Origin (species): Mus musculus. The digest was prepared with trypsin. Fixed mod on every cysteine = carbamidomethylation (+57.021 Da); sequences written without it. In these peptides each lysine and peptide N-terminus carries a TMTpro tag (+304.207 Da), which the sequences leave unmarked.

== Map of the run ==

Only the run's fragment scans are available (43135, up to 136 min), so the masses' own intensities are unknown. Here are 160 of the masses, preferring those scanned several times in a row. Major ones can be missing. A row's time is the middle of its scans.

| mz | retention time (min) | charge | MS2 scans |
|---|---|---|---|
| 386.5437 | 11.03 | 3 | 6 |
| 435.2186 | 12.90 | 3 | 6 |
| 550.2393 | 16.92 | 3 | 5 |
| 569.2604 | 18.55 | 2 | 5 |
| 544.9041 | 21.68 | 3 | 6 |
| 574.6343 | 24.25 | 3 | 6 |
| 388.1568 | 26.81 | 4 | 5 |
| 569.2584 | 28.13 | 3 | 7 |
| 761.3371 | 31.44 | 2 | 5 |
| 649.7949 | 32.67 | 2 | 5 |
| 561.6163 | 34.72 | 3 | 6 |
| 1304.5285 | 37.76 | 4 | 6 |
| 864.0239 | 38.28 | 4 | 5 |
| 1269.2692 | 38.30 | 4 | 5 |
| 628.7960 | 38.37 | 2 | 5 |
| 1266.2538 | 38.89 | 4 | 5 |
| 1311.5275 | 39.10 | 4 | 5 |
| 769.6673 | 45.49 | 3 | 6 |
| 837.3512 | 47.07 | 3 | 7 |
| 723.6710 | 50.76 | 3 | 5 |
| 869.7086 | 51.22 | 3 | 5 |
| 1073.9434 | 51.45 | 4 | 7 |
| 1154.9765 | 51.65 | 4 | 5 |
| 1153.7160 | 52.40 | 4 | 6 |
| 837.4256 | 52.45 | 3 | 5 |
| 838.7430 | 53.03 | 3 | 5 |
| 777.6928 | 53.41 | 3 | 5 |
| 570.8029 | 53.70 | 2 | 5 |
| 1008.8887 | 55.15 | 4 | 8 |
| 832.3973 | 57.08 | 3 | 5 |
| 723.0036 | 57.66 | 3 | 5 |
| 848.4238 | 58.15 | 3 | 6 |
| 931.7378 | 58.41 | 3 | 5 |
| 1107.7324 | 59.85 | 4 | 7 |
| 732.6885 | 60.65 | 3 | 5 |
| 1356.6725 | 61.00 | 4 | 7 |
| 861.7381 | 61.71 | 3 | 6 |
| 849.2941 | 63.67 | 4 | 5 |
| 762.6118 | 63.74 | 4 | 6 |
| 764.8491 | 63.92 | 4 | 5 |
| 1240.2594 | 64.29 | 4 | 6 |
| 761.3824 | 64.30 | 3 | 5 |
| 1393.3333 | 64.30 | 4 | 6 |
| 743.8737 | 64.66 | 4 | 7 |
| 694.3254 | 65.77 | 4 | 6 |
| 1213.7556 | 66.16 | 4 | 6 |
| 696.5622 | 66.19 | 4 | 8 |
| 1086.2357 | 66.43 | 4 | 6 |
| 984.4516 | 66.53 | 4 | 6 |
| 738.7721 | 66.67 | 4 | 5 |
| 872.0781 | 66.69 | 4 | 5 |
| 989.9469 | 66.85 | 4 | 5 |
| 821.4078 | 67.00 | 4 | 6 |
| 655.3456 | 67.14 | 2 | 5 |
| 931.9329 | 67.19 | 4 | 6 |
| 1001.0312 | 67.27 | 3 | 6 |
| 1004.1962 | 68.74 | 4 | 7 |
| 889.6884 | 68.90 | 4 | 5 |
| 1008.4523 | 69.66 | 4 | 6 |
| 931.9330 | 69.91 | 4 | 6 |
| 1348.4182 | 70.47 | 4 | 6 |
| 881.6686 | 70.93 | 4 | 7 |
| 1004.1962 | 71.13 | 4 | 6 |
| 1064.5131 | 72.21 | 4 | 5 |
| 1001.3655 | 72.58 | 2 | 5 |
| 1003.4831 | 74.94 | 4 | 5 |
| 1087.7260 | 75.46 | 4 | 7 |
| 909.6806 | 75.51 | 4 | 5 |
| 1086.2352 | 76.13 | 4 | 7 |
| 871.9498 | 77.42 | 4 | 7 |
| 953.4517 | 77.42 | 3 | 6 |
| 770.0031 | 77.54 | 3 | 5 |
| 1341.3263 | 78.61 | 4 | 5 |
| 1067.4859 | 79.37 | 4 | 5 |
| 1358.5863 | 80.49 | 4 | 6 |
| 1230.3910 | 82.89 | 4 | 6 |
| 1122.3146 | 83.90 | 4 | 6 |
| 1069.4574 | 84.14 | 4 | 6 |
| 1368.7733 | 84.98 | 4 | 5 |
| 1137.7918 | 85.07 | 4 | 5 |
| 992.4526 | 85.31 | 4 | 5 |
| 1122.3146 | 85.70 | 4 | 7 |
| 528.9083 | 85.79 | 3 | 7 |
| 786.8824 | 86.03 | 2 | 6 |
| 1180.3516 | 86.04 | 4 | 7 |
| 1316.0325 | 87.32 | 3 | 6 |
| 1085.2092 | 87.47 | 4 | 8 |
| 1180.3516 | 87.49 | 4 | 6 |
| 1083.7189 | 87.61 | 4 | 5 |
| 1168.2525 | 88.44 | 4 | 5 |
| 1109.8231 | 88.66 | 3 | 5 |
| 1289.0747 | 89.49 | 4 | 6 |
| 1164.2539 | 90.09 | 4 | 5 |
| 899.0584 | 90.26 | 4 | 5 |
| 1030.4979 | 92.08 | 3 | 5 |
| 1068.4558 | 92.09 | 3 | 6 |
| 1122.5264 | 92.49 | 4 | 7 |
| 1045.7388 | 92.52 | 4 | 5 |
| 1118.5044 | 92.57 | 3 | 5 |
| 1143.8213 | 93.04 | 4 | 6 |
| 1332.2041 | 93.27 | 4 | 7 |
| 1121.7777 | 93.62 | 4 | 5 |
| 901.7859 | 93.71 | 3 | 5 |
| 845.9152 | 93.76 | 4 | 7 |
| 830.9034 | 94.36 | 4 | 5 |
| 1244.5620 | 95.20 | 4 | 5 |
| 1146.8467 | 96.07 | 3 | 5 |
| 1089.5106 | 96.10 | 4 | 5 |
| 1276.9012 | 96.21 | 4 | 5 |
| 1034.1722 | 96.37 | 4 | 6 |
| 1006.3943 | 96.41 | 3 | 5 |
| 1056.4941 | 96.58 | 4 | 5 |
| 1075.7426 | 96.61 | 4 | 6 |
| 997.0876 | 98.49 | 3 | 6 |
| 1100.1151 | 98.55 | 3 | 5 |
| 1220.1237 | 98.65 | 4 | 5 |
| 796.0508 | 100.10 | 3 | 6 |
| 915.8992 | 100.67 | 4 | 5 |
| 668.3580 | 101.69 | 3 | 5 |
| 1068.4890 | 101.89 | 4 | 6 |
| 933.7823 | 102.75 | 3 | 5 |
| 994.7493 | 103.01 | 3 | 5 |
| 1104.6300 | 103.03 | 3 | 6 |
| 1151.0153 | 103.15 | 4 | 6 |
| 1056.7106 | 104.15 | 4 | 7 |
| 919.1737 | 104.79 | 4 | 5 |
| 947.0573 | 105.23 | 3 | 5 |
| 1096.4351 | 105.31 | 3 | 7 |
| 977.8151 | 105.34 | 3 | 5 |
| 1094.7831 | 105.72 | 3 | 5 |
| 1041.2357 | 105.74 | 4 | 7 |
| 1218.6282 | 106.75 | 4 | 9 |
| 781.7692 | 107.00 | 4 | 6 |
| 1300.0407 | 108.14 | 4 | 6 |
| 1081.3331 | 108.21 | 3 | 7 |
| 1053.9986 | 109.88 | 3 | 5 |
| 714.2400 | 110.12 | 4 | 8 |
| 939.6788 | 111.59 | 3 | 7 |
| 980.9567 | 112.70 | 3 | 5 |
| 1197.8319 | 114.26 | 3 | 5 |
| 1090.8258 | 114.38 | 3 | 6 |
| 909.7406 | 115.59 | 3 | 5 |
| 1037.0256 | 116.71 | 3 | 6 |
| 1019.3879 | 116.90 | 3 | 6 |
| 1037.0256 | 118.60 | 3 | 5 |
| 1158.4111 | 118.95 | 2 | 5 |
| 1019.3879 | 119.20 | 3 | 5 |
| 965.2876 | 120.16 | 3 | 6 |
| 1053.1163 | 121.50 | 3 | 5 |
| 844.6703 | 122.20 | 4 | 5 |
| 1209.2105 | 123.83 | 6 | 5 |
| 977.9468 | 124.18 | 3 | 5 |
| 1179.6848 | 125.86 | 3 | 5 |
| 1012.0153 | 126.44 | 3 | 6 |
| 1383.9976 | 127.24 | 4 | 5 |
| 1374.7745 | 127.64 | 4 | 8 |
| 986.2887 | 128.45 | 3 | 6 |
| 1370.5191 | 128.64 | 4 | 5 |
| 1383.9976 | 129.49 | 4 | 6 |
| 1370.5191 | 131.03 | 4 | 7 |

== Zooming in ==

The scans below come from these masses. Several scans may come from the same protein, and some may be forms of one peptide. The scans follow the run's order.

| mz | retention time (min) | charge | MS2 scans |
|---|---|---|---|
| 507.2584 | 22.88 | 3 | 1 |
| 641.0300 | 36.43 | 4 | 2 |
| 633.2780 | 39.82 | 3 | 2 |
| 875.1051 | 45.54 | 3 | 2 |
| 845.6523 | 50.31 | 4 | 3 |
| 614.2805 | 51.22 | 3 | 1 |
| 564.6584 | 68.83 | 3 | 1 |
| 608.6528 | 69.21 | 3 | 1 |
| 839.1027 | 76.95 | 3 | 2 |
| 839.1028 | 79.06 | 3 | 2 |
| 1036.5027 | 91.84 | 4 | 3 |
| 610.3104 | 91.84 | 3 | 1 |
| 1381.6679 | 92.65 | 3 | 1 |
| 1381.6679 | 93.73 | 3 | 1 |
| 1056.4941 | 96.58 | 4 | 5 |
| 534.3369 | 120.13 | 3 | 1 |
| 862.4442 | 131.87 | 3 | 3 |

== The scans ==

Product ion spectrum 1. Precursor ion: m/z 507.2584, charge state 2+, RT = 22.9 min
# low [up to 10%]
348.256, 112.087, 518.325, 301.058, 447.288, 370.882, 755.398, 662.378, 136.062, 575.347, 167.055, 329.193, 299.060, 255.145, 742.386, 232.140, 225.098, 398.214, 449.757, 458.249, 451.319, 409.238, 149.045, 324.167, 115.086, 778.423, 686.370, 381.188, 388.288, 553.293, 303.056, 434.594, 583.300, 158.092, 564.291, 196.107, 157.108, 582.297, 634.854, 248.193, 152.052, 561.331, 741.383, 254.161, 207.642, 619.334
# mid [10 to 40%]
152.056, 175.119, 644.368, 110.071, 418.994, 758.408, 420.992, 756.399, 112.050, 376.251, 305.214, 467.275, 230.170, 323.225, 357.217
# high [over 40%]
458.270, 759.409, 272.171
Proposed peptide: AAAGS[+79.9663]PR (high, 90%)
From: Tubulin-specific chaperone C (Tbcc, Q8VCN9) (or a close relative)
Identified fragments:
  112.087 R-NH3 immonium
  157.108 y1-H2O
  158.092 y1-NH3
  175.119 y1
  254.161 y2-H2O
  255.145 y2-NH3
  272.171 y2
  305.214 cleaved tag
  348.256 a1
  376.251 b1
  398.214 y4-H3PO4
  447.288 b2
  458.270 precursor-H3PO4^2
  518.325 b3
  575.347 b4
  644.368 b5-H3PO4

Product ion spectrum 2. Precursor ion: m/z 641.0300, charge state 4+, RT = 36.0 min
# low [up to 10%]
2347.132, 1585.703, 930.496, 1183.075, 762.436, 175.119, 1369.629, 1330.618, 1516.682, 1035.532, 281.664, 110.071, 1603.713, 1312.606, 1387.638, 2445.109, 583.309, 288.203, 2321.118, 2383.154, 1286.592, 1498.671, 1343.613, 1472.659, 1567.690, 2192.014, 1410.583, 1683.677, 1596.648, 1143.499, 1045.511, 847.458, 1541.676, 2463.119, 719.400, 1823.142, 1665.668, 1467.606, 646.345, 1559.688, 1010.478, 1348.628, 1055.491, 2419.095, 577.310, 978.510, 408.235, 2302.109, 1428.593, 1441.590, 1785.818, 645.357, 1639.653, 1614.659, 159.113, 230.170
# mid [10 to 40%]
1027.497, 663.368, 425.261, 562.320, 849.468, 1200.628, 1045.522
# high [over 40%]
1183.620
Proposed peptide: REEQT[+79.9663]DTS[+79.9663]DGESVTHHIR (low, 60%); REEQT[+79.9663]DT[+79.9663]SDGESVTHHIR (very low, 35%)
From: Guanine nucleotide-binding protein-like 1 (Gnl1, P36916)
Identified fragments for the leading candidate:
  110.071 H immonium
  175.119 y1
  281.664 y4^2
  288.203 y2
  408.235 y3-NH3
  425.261 y3
  562.320 y4
  645.357 y5-H2O
  646.345 y5-NH3
  663.368 y5
  719.400 b3
  762.436 y6
  847.458 b4
  849.468 y7
  930.496 b5-H3PO4
  978.510 y8
  1035.532 y9
  1045.522 b6-H3PO4
  1143.499 b6
  1428.593 b9-H3PO4
  1614.659 b11-H3PO4

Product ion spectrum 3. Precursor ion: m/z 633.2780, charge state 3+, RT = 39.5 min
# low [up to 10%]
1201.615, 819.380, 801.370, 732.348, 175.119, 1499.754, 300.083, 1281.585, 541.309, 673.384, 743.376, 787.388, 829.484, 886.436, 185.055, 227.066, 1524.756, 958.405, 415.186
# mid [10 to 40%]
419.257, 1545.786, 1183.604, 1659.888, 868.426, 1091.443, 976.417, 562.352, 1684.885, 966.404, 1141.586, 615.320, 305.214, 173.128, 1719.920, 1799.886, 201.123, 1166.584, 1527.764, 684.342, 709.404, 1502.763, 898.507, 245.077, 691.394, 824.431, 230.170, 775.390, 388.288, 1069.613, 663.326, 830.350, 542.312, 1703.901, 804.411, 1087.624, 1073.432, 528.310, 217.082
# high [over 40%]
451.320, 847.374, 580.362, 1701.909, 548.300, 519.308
Proposed peptide: NEDS[+79.9663]DEDEEK (very high, 99%)
From: Cleavage stimulation factor subunit 3 (Cstf3, Q99LI7)
Identified fragments:
  305.214 cleaved tag
  419.257 b1
  451.320 y1
  548.300 b2
  562.352 y2-H2O
  580.362 y2
  663.326 b3
  691.394 y3-H2O
  709.404 y3
  732.348 b4-H3PO4
  824.431 y4
  847.374 b5-H3PO4
  976.417 b6-H3PO4
  1091.443 b7-H3PO4

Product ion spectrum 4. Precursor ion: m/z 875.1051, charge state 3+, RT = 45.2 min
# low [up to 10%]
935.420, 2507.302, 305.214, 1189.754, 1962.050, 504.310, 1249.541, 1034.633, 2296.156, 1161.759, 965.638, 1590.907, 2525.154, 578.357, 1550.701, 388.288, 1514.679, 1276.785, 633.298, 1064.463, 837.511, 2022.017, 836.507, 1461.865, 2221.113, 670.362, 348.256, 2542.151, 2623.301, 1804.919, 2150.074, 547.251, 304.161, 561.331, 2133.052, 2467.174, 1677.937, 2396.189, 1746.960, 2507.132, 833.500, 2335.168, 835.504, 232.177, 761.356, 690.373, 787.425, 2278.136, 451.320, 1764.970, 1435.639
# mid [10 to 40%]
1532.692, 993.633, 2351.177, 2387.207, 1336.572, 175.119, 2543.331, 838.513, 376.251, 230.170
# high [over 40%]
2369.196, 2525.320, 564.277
Proposed peptide: AQGKPVSGQESSQS[+79.9663]PYER (very high, 99%)
From: Protein transport protein Sec31A (Sec31a, Q3UPL0)
Identified fragments:
  175.119 y1
  304.161 y2
  305.214 cleaved tag
  348.256 a1
  376.251 b1
  504.310 b2
  547.251 y4-NH3
  561.331 b3
  564.277 y4
  633.298 y5-H3PO4
  761.356 y6-H3PO4
  935.420 y8-H3PO4
  965.638 a4
  993.633 b4
  1064.463 y9-H3PO4
  1161.759 a6
  1189.754 b6
  1249.541 y11-H3PO4
  1276.785 b7
  1336.572 y12-H3PO4
  1435.639 y13-H3PO4
  1461.865 b9
  1532.692 y14-H3PO4
  1590.907 b10
  1677.937 b11
  1746.960 b12-H2O
  1764.970 b12
  1962.050 b14-H3PO4
  2022.017 y16-H3PO4
  2150.074 y17-H3PO4
  2623.301 precursor

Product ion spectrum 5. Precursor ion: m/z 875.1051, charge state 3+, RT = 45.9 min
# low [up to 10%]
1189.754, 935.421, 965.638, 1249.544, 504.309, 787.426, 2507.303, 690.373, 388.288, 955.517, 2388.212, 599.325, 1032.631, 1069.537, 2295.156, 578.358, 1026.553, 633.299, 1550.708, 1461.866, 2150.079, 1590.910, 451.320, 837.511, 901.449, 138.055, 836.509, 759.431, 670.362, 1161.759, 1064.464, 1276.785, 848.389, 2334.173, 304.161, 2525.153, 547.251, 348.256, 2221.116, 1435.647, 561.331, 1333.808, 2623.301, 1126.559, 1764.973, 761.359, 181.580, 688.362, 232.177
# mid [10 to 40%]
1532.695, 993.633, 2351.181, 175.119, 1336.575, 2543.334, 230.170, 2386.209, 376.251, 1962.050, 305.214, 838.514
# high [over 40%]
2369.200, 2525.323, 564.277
Same precursor as scan 4. The peaks in common include that scan's b6, b7, b9, b10, b12, y1, y2 and y4.
Proposed peptide: AQGKPVSGQESSQS[+79.9663]PYER (very high, 99%)
From: Protein transport protein Sec31A (Sec31a, Q3UPL0)
Identified fragments:
  175.119 y1
  304.161 y2
  305.214 cleaved tag
  348.256 a1
  376.251 b1
  504.309 b2
  547.251 y4-NH3
  561.331 b3
  564.277 y4
  633.299 y5-H3PO4
  761.359 y6-H3PO4
  848.389 y7-H3PO4
  935.421 y8-H3PO4
  965.638 a4
  993.633 b4
  1064.464 y9-H3PO4
  1161.759 a6
  1189.754 b6
  1249.544 y11-H3PO4
  1276.785 b7
  1333.808 b8
  1336.575 y12-H3PO4
  1435.647 y13-H3PO4
  1461.866 b9
  1532.695 y14-H3PO4
  1590.910 b10
  1764.973 b12
  1962.050 b14-H3PO4
  2150.079 y17-H3PO4
  2623.301 precursor

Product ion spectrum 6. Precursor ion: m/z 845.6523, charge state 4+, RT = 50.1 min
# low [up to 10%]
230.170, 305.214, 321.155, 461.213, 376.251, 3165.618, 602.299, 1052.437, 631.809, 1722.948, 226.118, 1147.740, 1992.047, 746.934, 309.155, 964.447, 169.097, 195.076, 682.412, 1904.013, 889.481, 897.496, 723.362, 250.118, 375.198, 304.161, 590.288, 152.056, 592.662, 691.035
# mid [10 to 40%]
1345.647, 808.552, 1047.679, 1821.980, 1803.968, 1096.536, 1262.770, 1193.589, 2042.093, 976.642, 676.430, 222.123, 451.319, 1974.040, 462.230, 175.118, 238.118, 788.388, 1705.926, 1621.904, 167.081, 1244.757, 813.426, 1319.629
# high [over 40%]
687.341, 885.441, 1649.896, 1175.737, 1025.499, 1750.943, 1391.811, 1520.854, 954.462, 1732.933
Proposed peptide: no peptide assigned

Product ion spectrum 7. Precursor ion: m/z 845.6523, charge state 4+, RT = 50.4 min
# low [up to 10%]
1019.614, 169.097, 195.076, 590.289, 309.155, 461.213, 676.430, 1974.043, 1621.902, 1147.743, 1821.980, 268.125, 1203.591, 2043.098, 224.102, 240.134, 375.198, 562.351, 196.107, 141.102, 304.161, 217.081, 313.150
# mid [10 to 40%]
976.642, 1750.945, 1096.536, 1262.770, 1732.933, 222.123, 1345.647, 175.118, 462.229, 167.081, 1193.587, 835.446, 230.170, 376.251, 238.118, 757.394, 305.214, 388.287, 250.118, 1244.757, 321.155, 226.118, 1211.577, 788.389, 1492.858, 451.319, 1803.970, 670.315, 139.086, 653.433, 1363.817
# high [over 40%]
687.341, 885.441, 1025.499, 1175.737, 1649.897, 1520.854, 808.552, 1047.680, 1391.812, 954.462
Proposed peptide: ASVEKGDYY[+79.9663]EAHQMY[+79.9663]RTLFFR (very low, 10%); ASVEKGDY[+79.9663]YEAHQMY[+79.9663]RTLFFR (very low, 10%); ASVEKGDY[+79.9663]Y[+79.9663]EAHQMYRTLFFR (very low, 10%); ASVEKGDYYEAHQMY[+79.9663]RT[+79.9663]LFFR (very low, 5%)
From: Golgi to ER traffic protein 4 homolog (Get4, Q9D1H7), if the peptide is right
Identified fragments for the leading candidate:
  175.118 y1
  305.214 cleaved tag
  376.251 b1
  562.351 b3

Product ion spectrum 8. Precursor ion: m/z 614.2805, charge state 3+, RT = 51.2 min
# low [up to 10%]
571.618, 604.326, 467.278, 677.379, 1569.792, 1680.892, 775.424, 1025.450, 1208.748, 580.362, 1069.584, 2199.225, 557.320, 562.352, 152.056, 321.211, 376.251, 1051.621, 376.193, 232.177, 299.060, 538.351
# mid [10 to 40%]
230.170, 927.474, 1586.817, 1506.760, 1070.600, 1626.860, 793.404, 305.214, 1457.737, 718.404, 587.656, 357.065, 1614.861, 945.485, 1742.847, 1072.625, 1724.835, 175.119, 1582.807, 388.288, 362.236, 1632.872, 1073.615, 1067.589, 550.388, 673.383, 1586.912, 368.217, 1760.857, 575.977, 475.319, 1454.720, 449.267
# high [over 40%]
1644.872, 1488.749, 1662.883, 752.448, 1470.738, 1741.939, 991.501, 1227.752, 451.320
Proposed peptide: GLQDGLRS[+79.9663]SS[+79.9663]NSR (low, 45%); GLQDGLRS[+79.9663]S[+79.9663]SNSR (very low, 30%); GLQDGLRSS[+79.9663]S[+79.9663]NSR (very low, 5%); GLQDGLRS[+79.9663]SSNS[+79.9663]R (very low, 5%)
From: Guanine nucleotide-binding protein-like 1 (Gnl1, P36916)
Identified fragments for the leading candidate:
  175.119 y1
  305.214 cleaved tag
  362.236 b1
  376.193 y3
  475.319 b2
  557.320 b8-H3PO4^2
  718.404 b4
  775.424 b5
  1025.450 y9-H3PO4

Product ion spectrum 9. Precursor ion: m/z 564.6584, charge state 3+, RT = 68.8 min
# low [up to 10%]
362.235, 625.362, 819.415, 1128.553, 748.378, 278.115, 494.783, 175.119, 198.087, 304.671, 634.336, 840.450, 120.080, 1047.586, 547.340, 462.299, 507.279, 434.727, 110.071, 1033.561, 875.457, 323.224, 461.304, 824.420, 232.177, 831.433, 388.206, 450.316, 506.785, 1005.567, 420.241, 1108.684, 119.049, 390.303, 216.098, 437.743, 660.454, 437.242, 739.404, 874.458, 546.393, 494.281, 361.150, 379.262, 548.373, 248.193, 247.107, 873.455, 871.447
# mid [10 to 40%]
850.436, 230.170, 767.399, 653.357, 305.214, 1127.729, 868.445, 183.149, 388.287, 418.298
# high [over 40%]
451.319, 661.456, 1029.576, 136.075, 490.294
Proposed peptide: GQYNTYPIK (very high, 99%)
From: Protein transport protein Sec61 subunit alpha isoform 1 (Sec61a1, P61620)
Identified fragments:
  136.075 Y immonium
  198.087 internal-NT-H2O
  216.098 internal-NT
  278.115 internal-YN
  305.214 cleaved tag
  362.235 b1
  451.319 y1
  462.299 a2
  490.294 b2
  546.393 y2-H2O
  625.362 a3
  653.357 b3
  661.456 y3
  739.404 a4
  767.399 b4
  840.450 a5
  850.436 b5-H2O
  868.445 b5
  1128.553 b7

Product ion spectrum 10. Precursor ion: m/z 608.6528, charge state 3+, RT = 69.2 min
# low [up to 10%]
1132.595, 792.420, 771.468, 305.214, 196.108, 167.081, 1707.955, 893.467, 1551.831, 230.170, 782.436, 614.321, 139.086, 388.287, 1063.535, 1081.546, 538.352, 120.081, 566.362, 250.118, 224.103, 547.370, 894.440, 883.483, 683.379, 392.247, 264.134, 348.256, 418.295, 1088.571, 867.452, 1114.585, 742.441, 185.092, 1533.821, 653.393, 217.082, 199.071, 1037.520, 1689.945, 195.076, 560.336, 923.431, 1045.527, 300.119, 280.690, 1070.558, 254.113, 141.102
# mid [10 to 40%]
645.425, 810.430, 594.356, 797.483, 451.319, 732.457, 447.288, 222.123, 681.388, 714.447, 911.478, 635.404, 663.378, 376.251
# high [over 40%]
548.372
Proposed peptide: AAFSETTS[+79.9663]PPK (moderate, 65%); AAFSETT[+79.9663]SPPK (very low, 25%); AAFSET[+79.9663]TSPPK (very low, 5%)
From: Origin recognition complex subunit 1 (Orc1, Q9Z1N2)
Identified fragments for the leading candidate:
  120.081 F immonium
  199.071 internal-SE-H2O
  217.082 internal-SE
  305.214 cleaved tag
  348.256 a1
  376.251 b1
  447.288 b2
  451.319 y1
  548.372 y2
  566.362 a3
  594.356 b3
  645.425 y3
  653.393 a4
  663.378 b4-H2O
  681.388 b4
  714.447 y4-H3PO4
  782.436 a5
  792.420 b5-H2O
  810.430 b5
  883.483 a6
  893.467 b6-H2O
  911.478 b6
  1081.546 b8-H3PO4

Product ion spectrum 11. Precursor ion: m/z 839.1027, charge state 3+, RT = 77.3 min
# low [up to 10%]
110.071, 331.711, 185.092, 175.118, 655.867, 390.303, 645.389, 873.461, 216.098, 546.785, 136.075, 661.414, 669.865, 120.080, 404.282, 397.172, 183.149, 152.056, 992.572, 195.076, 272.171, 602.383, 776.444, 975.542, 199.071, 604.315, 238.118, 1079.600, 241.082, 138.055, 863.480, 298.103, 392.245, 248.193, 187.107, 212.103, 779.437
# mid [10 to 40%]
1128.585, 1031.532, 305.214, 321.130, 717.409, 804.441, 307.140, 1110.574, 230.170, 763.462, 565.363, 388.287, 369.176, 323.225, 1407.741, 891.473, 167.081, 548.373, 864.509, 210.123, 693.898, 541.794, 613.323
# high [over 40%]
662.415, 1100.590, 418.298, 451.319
Proposed peptide: LPSDSSAS[+79.9663]PPLSQTTPNK (very high, 99%)
From: Protein phosphatase EYA3 (Eya3, P97480)
Identified fragments:
  167.081 internal-PS-H2O
  185.092 internal-PS
  212.103 internal-PN
  216.098 internal-SQ
  305.214 cleaved tag
  331.711 y3^2
  390.303 a1
  418.298 b1
  451.319 y1
  565.363 y2
  602.383 b3
  645.389 y3-NH3
  662.415 y3
  693.898 y10^2
  717.409 b4
  763.462 y4
  776.444 a5
  804.441 b5
  863.480 a6
  864.509 y5
  873.461 b6-H2O
  891.473 b6
  975.542 y6-NH3
  992.572 y6
  1031.532 b8-H3PO4
  1079.600 y7
  1128.585 b9-H3PO4

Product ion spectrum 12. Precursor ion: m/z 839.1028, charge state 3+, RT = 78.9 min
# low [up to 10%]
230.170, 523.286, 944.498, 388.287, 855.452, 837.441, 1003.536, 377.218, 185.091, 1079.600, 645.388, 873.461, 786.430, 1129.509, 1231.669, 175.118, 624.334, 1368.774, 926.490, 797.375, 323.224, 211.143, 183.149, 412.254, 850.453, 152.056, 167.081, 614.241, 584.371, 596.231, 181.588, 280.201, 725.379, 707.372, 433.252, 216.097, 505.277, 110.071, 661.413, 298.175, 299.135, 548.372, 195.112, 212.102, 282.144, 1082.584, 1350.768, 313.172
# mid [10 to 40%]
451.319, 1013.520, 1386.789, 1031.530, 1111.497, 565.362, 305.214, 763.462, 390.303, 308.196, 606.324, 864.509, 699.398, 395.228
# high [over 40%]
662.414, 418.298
The same precursor as scan 11, but 2 min later. A modification may sit on another residue here, which would move the fragments between the two sites. The peaks in common include scan 11's b1, y1, y2, y3, y4, y5 and y7.
Proposed peptide: LPS[+79.9663]DSSASPPLSQTTPNK (high, 95%)
From: Protein phosphatase EYA3 (Eya3, P97480)
Identified fragments:
  167.081 internal-SP-H2O
  183.149 internal-PL-CO
  185.091 internal-SP
  195.112 internal-PP
  211.143 internal-PL
  212.102 internal-PN
  216.097 internal-SQ
  282.144 internal-SPP
  298.175 internal-PLS
  305.214 cleaved tag
  308.196 internal-PPL
  390.303 a1
  395.228 internal-SPPL
  418.298 b1
  451.319 y1
  523.286 internal-PPLSQ
  565.362 y2
  584.371 b3-H3PO4
  624.334 internal-PPLSQT
  645.388 y3-NH3
  662.414 y3
  699.398 b4-H3PO4
  763.462 y4
  786.430 b5-H3PO4
  797.375 b4
  864.509 y5
  873.461 b6-H3PO4
  944.498 b7-H3PO4
  1031.530 b8-H3PO4
  1079.600 y7
  1111.497 b8-H2O
  1129.509 b8
  1368.774 y10-H2O
  1386.789 y10

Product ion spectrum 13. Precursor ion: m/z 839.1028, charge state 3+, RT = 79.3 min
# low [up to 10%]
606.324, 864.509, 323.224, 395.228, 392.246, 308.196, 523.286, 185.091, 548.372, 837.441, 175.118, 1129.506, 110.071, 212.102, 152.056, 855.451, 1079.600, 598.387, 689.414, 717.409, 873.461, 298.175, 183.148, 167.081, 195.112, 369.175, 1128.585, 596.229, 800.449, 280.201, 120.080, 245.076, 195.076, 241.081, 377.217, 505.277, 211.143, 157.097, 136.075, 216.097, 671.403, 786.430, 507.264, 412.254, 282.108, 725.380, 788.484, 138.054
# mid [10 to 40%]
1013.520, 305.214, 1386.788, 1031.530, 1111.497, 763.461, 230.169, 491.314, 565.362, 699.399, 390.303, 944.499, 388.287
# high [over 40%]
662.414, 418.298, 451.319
The same precursor as scan 12 and at about the same time. A modification may sit on another residue here, which would move the fragments between the two sites. The peaks in common include scan 12's b8, y1, y2, y3, y4, y5, y7 and y10.
Proposed peptide: LPSDS[+79.9663]SASPPLSQTTPNK (low, 55%); LPSDSS[+79.9663]ASPPLSQTTPNK (low, 40%)
From: Protein phosphatase EYA3 (Eya3, P97480)
Identified fragments for the leading candidate:
  157.097 internal-PS-CO
  167.081 internal-PS-H2O
  183.148 internal-PL-CO
  185.091 internal-PS
  195.112 internal-PP
  211.143 internal-PL
  212.102 internal-PN
  216.097 internal-SQ
  298.175 internal-PLS
  305.214 cleaved tag
  308.196 internal-PPL
  390.303 a1
  395.228 internal-SPPL
  418.298 b1
  451.319 y1
  523.286 internal-PPLSQ
  565.362 y2
  662.414 y3
  689.414 a4
  699.399 b4-H2O
  717.409 b4
  763.461 y4
  786.430 b5-H3PO4
  864.509 y5
  873.461 b6-H3PO4
  944.499 b7-H3PO4
  1031.530 b8-H3PO4
  1079.600 y7
  1111.497 b8-H2O
  1128.585 b9-H3PO4
  1129.506 b8
  1386.788 y10

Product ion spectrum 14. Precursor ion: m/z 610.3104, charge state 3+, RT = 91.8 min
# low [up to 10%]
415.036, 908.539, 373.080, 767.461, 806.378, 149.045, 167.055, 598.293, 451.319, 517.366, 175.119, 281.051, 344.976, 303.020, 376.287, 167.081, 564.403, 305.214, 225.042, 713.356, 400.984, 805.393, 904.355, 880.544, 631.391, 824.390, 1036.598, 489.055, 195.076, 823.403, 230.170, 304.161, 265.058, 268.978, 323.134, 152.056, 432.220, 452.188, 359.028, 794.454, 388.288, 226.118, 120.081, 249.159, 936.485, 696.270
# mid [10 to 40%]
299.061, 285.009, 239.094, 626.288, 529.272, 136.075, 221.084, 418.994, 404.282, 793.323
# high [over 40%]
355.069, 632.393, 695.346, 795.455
Proposed peptide: VLDYIQPS[+79.9663]PQER (very high, 99%)
From: RNA binding motif protein 6 (Rbm6, S4R1W5)
Identified fragments:
  136.075 Y immonium
  175.119 y1
  226.118 internal-QP
  265.058 internal-PS[+79.9663]
  304.161 y2
  305.214 cleaved tag
  376.287 a1
  404.282 b1
  432.220 y3
  452.188 y7-H2O^2
  517.366 b2
  529.272 y4
  598.293 y5-H3PO4
  632.393 b3
  695.346 y6-H3PO4
  696.270 y5
  767.461 a4
  793.323 y6
  795.455 b4
  823.403 y7-H3PO4
  880.544 a5
  904.355 y7-NH3
  908.539 b5
  936.485 y8-H3PO4
  1036.598 b6

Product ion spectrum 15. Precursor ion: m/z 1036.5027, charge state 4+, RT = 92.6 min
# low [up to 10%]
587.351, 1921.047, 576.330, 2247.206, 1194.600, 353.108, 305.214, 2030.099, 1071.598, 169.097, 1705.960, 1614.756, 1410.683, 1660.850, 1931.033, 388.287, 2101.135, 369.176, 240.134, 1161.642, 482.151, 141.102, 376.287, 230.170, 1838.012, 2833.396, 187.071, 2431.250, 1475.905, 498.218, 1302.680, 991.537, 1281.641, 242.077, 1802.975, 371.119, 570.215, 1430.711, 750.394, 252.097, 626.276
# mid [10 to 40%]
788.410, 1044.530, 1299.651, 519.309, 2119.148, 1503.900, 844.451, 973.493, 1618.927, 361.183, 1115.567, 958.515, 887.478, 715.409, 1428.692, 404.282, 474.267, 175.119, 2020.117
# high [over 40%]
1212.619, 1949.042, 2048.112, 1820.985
Proposed peptide: VDGPDVALKDSDQVAQS[+79.9663]DGEESPAAEEQLLGER (very high, 99%)
From: Protein transport protein Sec31A (Sec31a, Q3UPL0)
Identified fragments:
  141.102 internal-PA-CO
  169.097 internal-PA
  175.119 y1
  187.071 internal-GE
  240.134 internal-PAA
  305.214 cleaved tag
  361.183 y3
  369.176 internal-GPDV
  376.287 a1
  404.282 b1
  474.267 y4
  498.218 internal-PAAEE
  519.309 b2
  576.330 b3
  587.351 y5
  626.276 internal-PAAEEQ
  715.409 y6
  750.394 internal-KDSD
  788.410 b5
  844.451 y7
  887.478 b6
  958.515 b7
  973.493 y8
  1044.530 y9
  1071.598 b8
  1115.567 y10
  1194.600 y11-H2O
  1212.619 y11
  1281.641 y12-H2O
  1299.651 y12
  1410.683 y13-H2O
  1428.692 y13
  1475.905 a9
  1503.900 b9
  1614.756 y15
  1618.927 b10
  1705.960 b11
  1802.975 b12-H2O
  1820.985 b12
  1921.047 a13
  1931.033 b13-H2O
  1949.042 b13
  2020.117 a14
  2030.099 b14-H2O
  2048.112 b14
  2101.135 b15-H2O
  2119.148 b15
  2247.206 b16
  2431.250 b18-H3PO4
  2833.396 b22-H3PO4

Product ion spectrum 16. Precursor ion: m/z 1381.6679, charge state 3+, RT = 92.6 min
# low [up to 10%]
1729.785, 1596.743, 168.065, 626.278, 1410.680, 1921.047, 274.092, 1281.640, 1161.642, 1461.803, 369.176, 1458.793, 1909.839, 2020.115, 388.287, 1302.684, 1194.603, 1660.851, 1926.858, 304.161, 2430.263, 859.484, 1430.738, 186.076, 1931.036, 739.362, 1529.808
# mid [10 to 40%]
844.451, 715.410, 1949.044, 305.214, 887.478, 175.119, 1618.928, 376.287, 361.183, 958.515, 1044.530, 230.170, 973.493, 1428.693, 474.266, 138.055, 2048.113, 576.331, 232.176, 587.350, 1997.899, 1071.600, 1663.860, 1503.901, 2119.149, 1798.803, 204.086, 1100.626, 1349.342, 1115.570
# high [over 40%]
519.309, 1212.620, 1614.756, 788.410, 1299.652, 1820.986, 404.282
Same neutral mass as scan 15, at another charge and at about the same time. Recurring here: scan 15's y7, y8, y9, y10, y11, y12, y13 and y15.
Proposed peptide: VDGPDVALKDSDQVAQS[+79.9663]DGEESPAAEEQLLGER (very high, 99%)
From: Protein transport protein Sec31A (Sec31a, Q3UPL0)
Identified fragments:
  175.119 y1
  304.161 y2
  305.214 cleaved tag
  361.183 y3
  369.176 internal-GPDV
  376.287 a1
  404.282 b1
  474.266 y4
  519.309 b2
  576.331 b3
  587.350 y5
  626.278 internal-PAAEEQ
  715.410 y6
  788.410 b5
  844.451 y7
  859.484 a6
  887.478 b6
  958.515 b7
  973.493 y8
  1044.530 y9
  1071.600 b8
  1115.570 y10
  1194.603 y11-H2O
  1212.620 y11
  1281.640 y12-H2O
  1299.652 y12
  1410.680 y13-H2O
  1428.693 y13
  1503.901 b9
  1596.743 y15-H2O
  1614.756 y15
  1618.928 b10
  1729.785 y16
  1798.803 y17-H3PO4
  1820.986 b12
  1921.047 a13
  1926.858 y18-H3PO4
  1931.036 b13-H2O
  1949.044 b13
  1997.899 y19-H3PO4
  2020.115 a14
  2048.113 b14
  2119.149 b15

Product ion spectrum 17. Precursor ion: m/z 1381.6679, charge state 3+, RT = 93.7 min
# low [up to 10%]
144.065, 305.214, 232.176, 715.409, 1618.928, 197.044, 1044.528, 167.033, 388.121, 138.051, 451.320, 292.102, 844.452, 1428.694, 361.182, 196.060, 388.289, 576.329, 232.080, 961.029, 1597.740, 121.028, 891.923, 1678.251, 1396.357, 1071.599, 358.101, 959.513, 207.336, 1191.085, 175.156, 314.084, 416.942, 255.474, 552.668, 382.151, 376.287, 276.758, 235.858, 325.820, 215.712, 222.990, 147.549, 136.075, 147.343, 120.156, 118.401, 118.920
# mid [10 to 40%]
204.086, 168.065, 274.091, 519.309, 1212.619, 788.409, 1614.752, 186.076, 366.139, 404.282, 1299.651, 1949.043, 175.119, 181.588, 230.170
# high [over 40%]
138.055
Same precursor as scan 16. Recurring here: that scan's y3, y6, y7, y9, y11, y12, y13 and y15.
Proposed peptide: VDGPDVALKDSDQVAQS[+79.9663]DGEESPAAEEQLLGER (high, 85%); VDGPDVALKDS[+79.9663]DQVAQSDGEESPAAEEQLLGER (very low, 10%)
From: Protein transport protein Sec31A (Sec31a, Q3UPL0)
Identified fragments for the leading candidate:
  175.119 y1
  305.214 cleaved tag
  361.182 y3
  376.287 a1
  404.282 b1
  519.309 b2
  576.329 b3
  715.409 y6
  788.409 b5
  844.452 y7
  1044.528 y9
  1071.599 b8
  1212.619 y11
  1299.651 y12
  1428.694 y13
  1597.740 y15-NH3
  1614.752 y15
  1618.928 b10
  1949.043 b13

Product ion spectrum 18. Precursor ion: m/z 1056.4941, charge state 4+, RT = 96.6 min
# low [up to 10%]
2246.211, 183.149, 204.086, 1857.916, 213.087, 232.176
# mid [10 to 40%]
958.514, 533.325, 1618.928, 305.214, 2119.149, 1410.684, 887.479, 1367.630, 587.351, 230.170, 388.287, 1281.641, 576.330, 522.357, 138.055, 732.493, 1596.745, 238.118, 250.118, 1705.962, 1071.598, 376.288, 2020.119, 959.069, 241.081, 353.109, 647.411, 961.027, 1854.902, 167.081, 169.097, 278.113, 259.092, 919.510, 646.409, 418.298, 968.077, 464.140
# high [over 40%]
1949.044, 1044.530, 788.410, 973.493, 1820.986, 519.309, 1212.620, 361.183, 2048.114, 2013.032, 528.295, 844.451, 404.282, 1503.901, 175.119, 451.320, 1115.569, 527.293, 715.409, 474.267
Compared with scan 16, the neutral mass is about 79.97 Da heavier. Recurring here: that scan's y4, y5, y6, y7, y8, y9, y10 and y11.
Proposed peptide: VDGPDVALKDSDQVAQS[+79.9663]DGEES[+79.9663]PAAEEQLLGER (very high, 99%)
From: Protein transport protein Sec31A (Sec31a, Q3UPL0)
Identified fragments:
  169.097 internal-PA
  175.119 y1
  213.087 internal-PD
  241.081 internal-EE-H2O
  259.092 internal-EE
  305.214 cleaved tag
  361.183 y3
  376.288 a1
  404.282 b1
  474.267 y4
  519.309 b2
  576.330 b3
  587.351 y5
  715.409 y6
  788.410 b5
  844.451 y7
  887.479 b6
  958.514 b7
  973.493 y8
  1044.530 y9
  1071.598 b8
  1115.569 y10
  1212.620 y11
  1281.641 y12-H3PO4
  1410.684 y13-H3PO4
  1503.901 b9
  1596.745 y15-H3PO4
  1618.928 b10
  1705.962 b11
  1820.986 b12
  1949.044 b13
  2020.119 a14
  2048.114 b14
  2119.149 b15

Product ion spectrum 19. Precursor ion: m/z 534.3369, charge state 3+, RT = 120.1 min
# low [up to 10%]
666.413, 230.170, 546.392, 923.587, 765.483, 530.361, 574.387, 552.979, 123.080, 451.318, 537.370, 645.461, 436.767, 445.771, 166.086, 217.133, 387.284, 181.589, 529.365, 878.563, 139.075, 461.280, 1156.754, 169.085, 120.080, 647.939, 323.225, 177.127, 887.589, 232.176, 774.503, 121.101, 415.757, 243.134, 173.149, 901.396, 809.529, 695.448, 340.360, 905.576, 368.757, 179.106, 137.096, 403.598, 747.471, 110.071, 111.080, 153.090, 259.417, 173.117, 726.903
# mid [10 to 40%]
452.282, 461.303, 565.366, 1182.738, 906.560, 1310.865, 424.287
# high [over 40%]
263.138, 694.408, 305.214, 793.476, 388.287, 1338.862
Proposed peptide: FLEVIKPF (very high, 99%)
From: Protein transport protein Sec61 subunit alpha isoform 1 (Sec61a1, P61620) (or a close relative)
Identified fragments:
  120.080 F immonium
  166.086 y1
  243.134 internal-LE
  263.138 y2
  305.214 cleaved tag
  424.287 a1
  452.282 b1
  530.361 internal-KP
  537.370 a2
  546.392 internal-IK
  565.366 b2
  645.461 internal-VIK
  666.413 a3
  694.408 b3
  765.483 a4
  774.503 internal-EVIK
  793.476 b4
  878.563 a5
  906.560 b5
  1310.865 a6
  1338.862 b6

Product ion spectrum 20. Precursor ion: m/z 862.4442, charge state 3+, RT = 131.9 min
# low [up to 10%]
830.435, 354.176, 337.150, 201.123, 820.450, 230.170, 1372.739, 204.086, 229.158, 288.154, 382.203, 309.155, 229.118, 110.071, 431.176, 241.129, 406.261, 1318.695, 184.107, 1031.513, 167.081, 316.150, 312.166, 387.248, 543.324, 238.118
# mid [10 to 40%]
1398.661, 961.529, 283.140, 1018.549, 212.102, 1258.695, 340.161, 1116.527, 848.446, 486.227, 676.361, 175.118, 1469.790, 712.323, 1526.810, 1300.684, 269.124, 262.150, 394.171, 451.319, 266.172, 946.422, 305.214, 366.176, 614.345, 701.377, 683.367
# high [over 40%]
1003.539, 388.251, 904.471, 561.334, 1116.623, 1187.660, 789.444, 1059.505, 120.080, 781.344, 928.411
Proposed peptide: T[+79.9663]PESFLGPNAALVDLDSLVSR (very high, 99%)
From: Epsin-1 (Epn1, Q80VP1)
Identified fragments:
  120.080 F immonium
  175.118 y1
  184.107 internal-PN-CO
  201.123 internal-SL
  212.102 internal-PN
  229.118 internal-DL
  262.150 y2
  269.124 internal-GPN
  283.140 internal-PNA
  305.214 cleaved tag
  316.150 internal-LDS
  340.161 internal-GPNA
  354.176 internal-PNAA
  431.176 internal-DLDS
  486.227 b1
  543.324 y5-H2O
  561.334 y5
  614.345 b3-H3PO4
  676.361 y6
  701.377 b4-H3PO4
  712.323 b3
  781.344 b4-H2O
  789.444 y7
  820.450 y16^2
  848.446 b5-H3PO4
  904.471 y8
  928.411 b5-H2O
  946.422 b5
  961.529 b6-H3PO4
  1003.539 y9
  1018.549 b7-H3PO4
  1031.513 a6
  1059.505 b6
  1116.527 b7
  1116.623 y10
  1187.660 y11
  1258.695 y12
  1300.684 b10-H3PO4
  1372.739 y13
  1398.661 b10
  1469.790 y14
  1526.810 y15

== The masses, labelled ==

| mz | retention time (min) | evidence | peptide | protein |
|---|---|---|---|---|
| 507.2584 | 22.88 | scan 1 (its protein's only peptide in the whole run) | AAAGS[+79.9663]PR | Tbcc (or a close relative) (rests on one peptide) |
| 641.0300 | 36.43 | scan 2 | REEQT[+79.9663]DTS[+79.9663]DGESVTHHIR (site uncertain) | Gnl1 |
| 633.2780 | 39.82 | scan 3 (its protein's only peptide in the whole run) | NEDS[+79.9663]DEDEEK | Cstf3 (rests on one peptide) |
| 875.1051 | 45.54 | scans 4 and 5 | AQGKPVSGQESSQS[+79.9663]PYER | Sec31a |
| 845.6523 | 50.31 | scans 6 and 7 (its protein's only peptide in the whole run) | ASVEKGDYY[+79.9663]EAHQMY[+79.9663]RTLFFR (only a guess) | Get4, if the peptide is right (rests on one peptide) |
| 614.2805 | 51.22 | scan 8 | GLQDGLRS[+79.9663]SS[+79.9663]NSR (site uncertain) | Gnl1 |
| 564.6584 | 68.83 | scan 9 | GQYNTYPIK | Sec61a1 |
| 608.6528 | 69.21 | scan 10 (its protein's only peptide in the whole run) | AAFSETTS[+79.9663]PPK (site uncertain) | Orc1 (rests on one peptide) |
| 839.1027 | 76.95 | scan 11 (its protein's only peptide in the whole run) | LPSDSSAS[+79.9663]PPLSQTTPNK | Eya3 (rests on one peptide) |
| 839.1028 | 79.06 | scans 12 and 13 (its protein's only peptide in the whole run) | LPS[+79.9663]DSSASPPLSQTTPNK | Eya3 (rests on one peptide) |
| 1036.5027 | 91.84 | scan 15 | VDGPDVALKDSDQVAQS[+79.9663]DGEESPAAEEQLLGER | Sec31a |
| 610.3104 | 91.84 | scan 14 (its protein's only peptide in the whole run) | VLDYIQPS[+79.9663]PQER | Rbm6 (rests on one peptide) |
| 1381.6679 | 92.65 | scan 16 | VDGPDVALKDSDQVAQS[+79.9663]DGEESPAAEEQLLGER | Sec31a |
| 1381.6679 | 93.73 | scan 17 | VDGPDVALKDSDQVAQS[+79.9663]DGEESPAAEEQLLGER (site uncertain) | Sec31a |
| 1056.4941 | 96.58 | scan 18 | VDGPDVALKDSDQVAQS[+79.9663]DGEES[+79.9663]PAAEEQLLGER | Sec31a |
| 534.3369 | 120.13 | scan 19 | FLEVIKPF | Sec61a1 (or a close relative) |
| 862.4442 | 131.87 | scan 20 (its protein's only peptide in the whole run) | T[+79.9663]PESFLGPNAALVDLDSLVSR | Epn1 (rests on one peptide) |

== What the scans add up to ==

- Scans 2 and 8: 2 peptides of Guanine nucleotide-binding protein-like 1 (Gnl1, P36916). These scans cover residues 25-37 and 44-61 of its 607 residues.
- Scans 4, 5, 15, 16, 17 and 18: 2 peptides of Protein transport protein Sec31A (Sec31a, Q3UPL0). These scans cover residues 510-542 and 788-805 of its 1230 residues.
- Scans 9 and 19: 2 peptides of Protein transport protein Sec61 subunit alpha isoform 1 (Sec61a1, P61620). These scans cover residues 5-12 and 274-282 of its 476 residues. 1 of the peptides could also come from a close relative.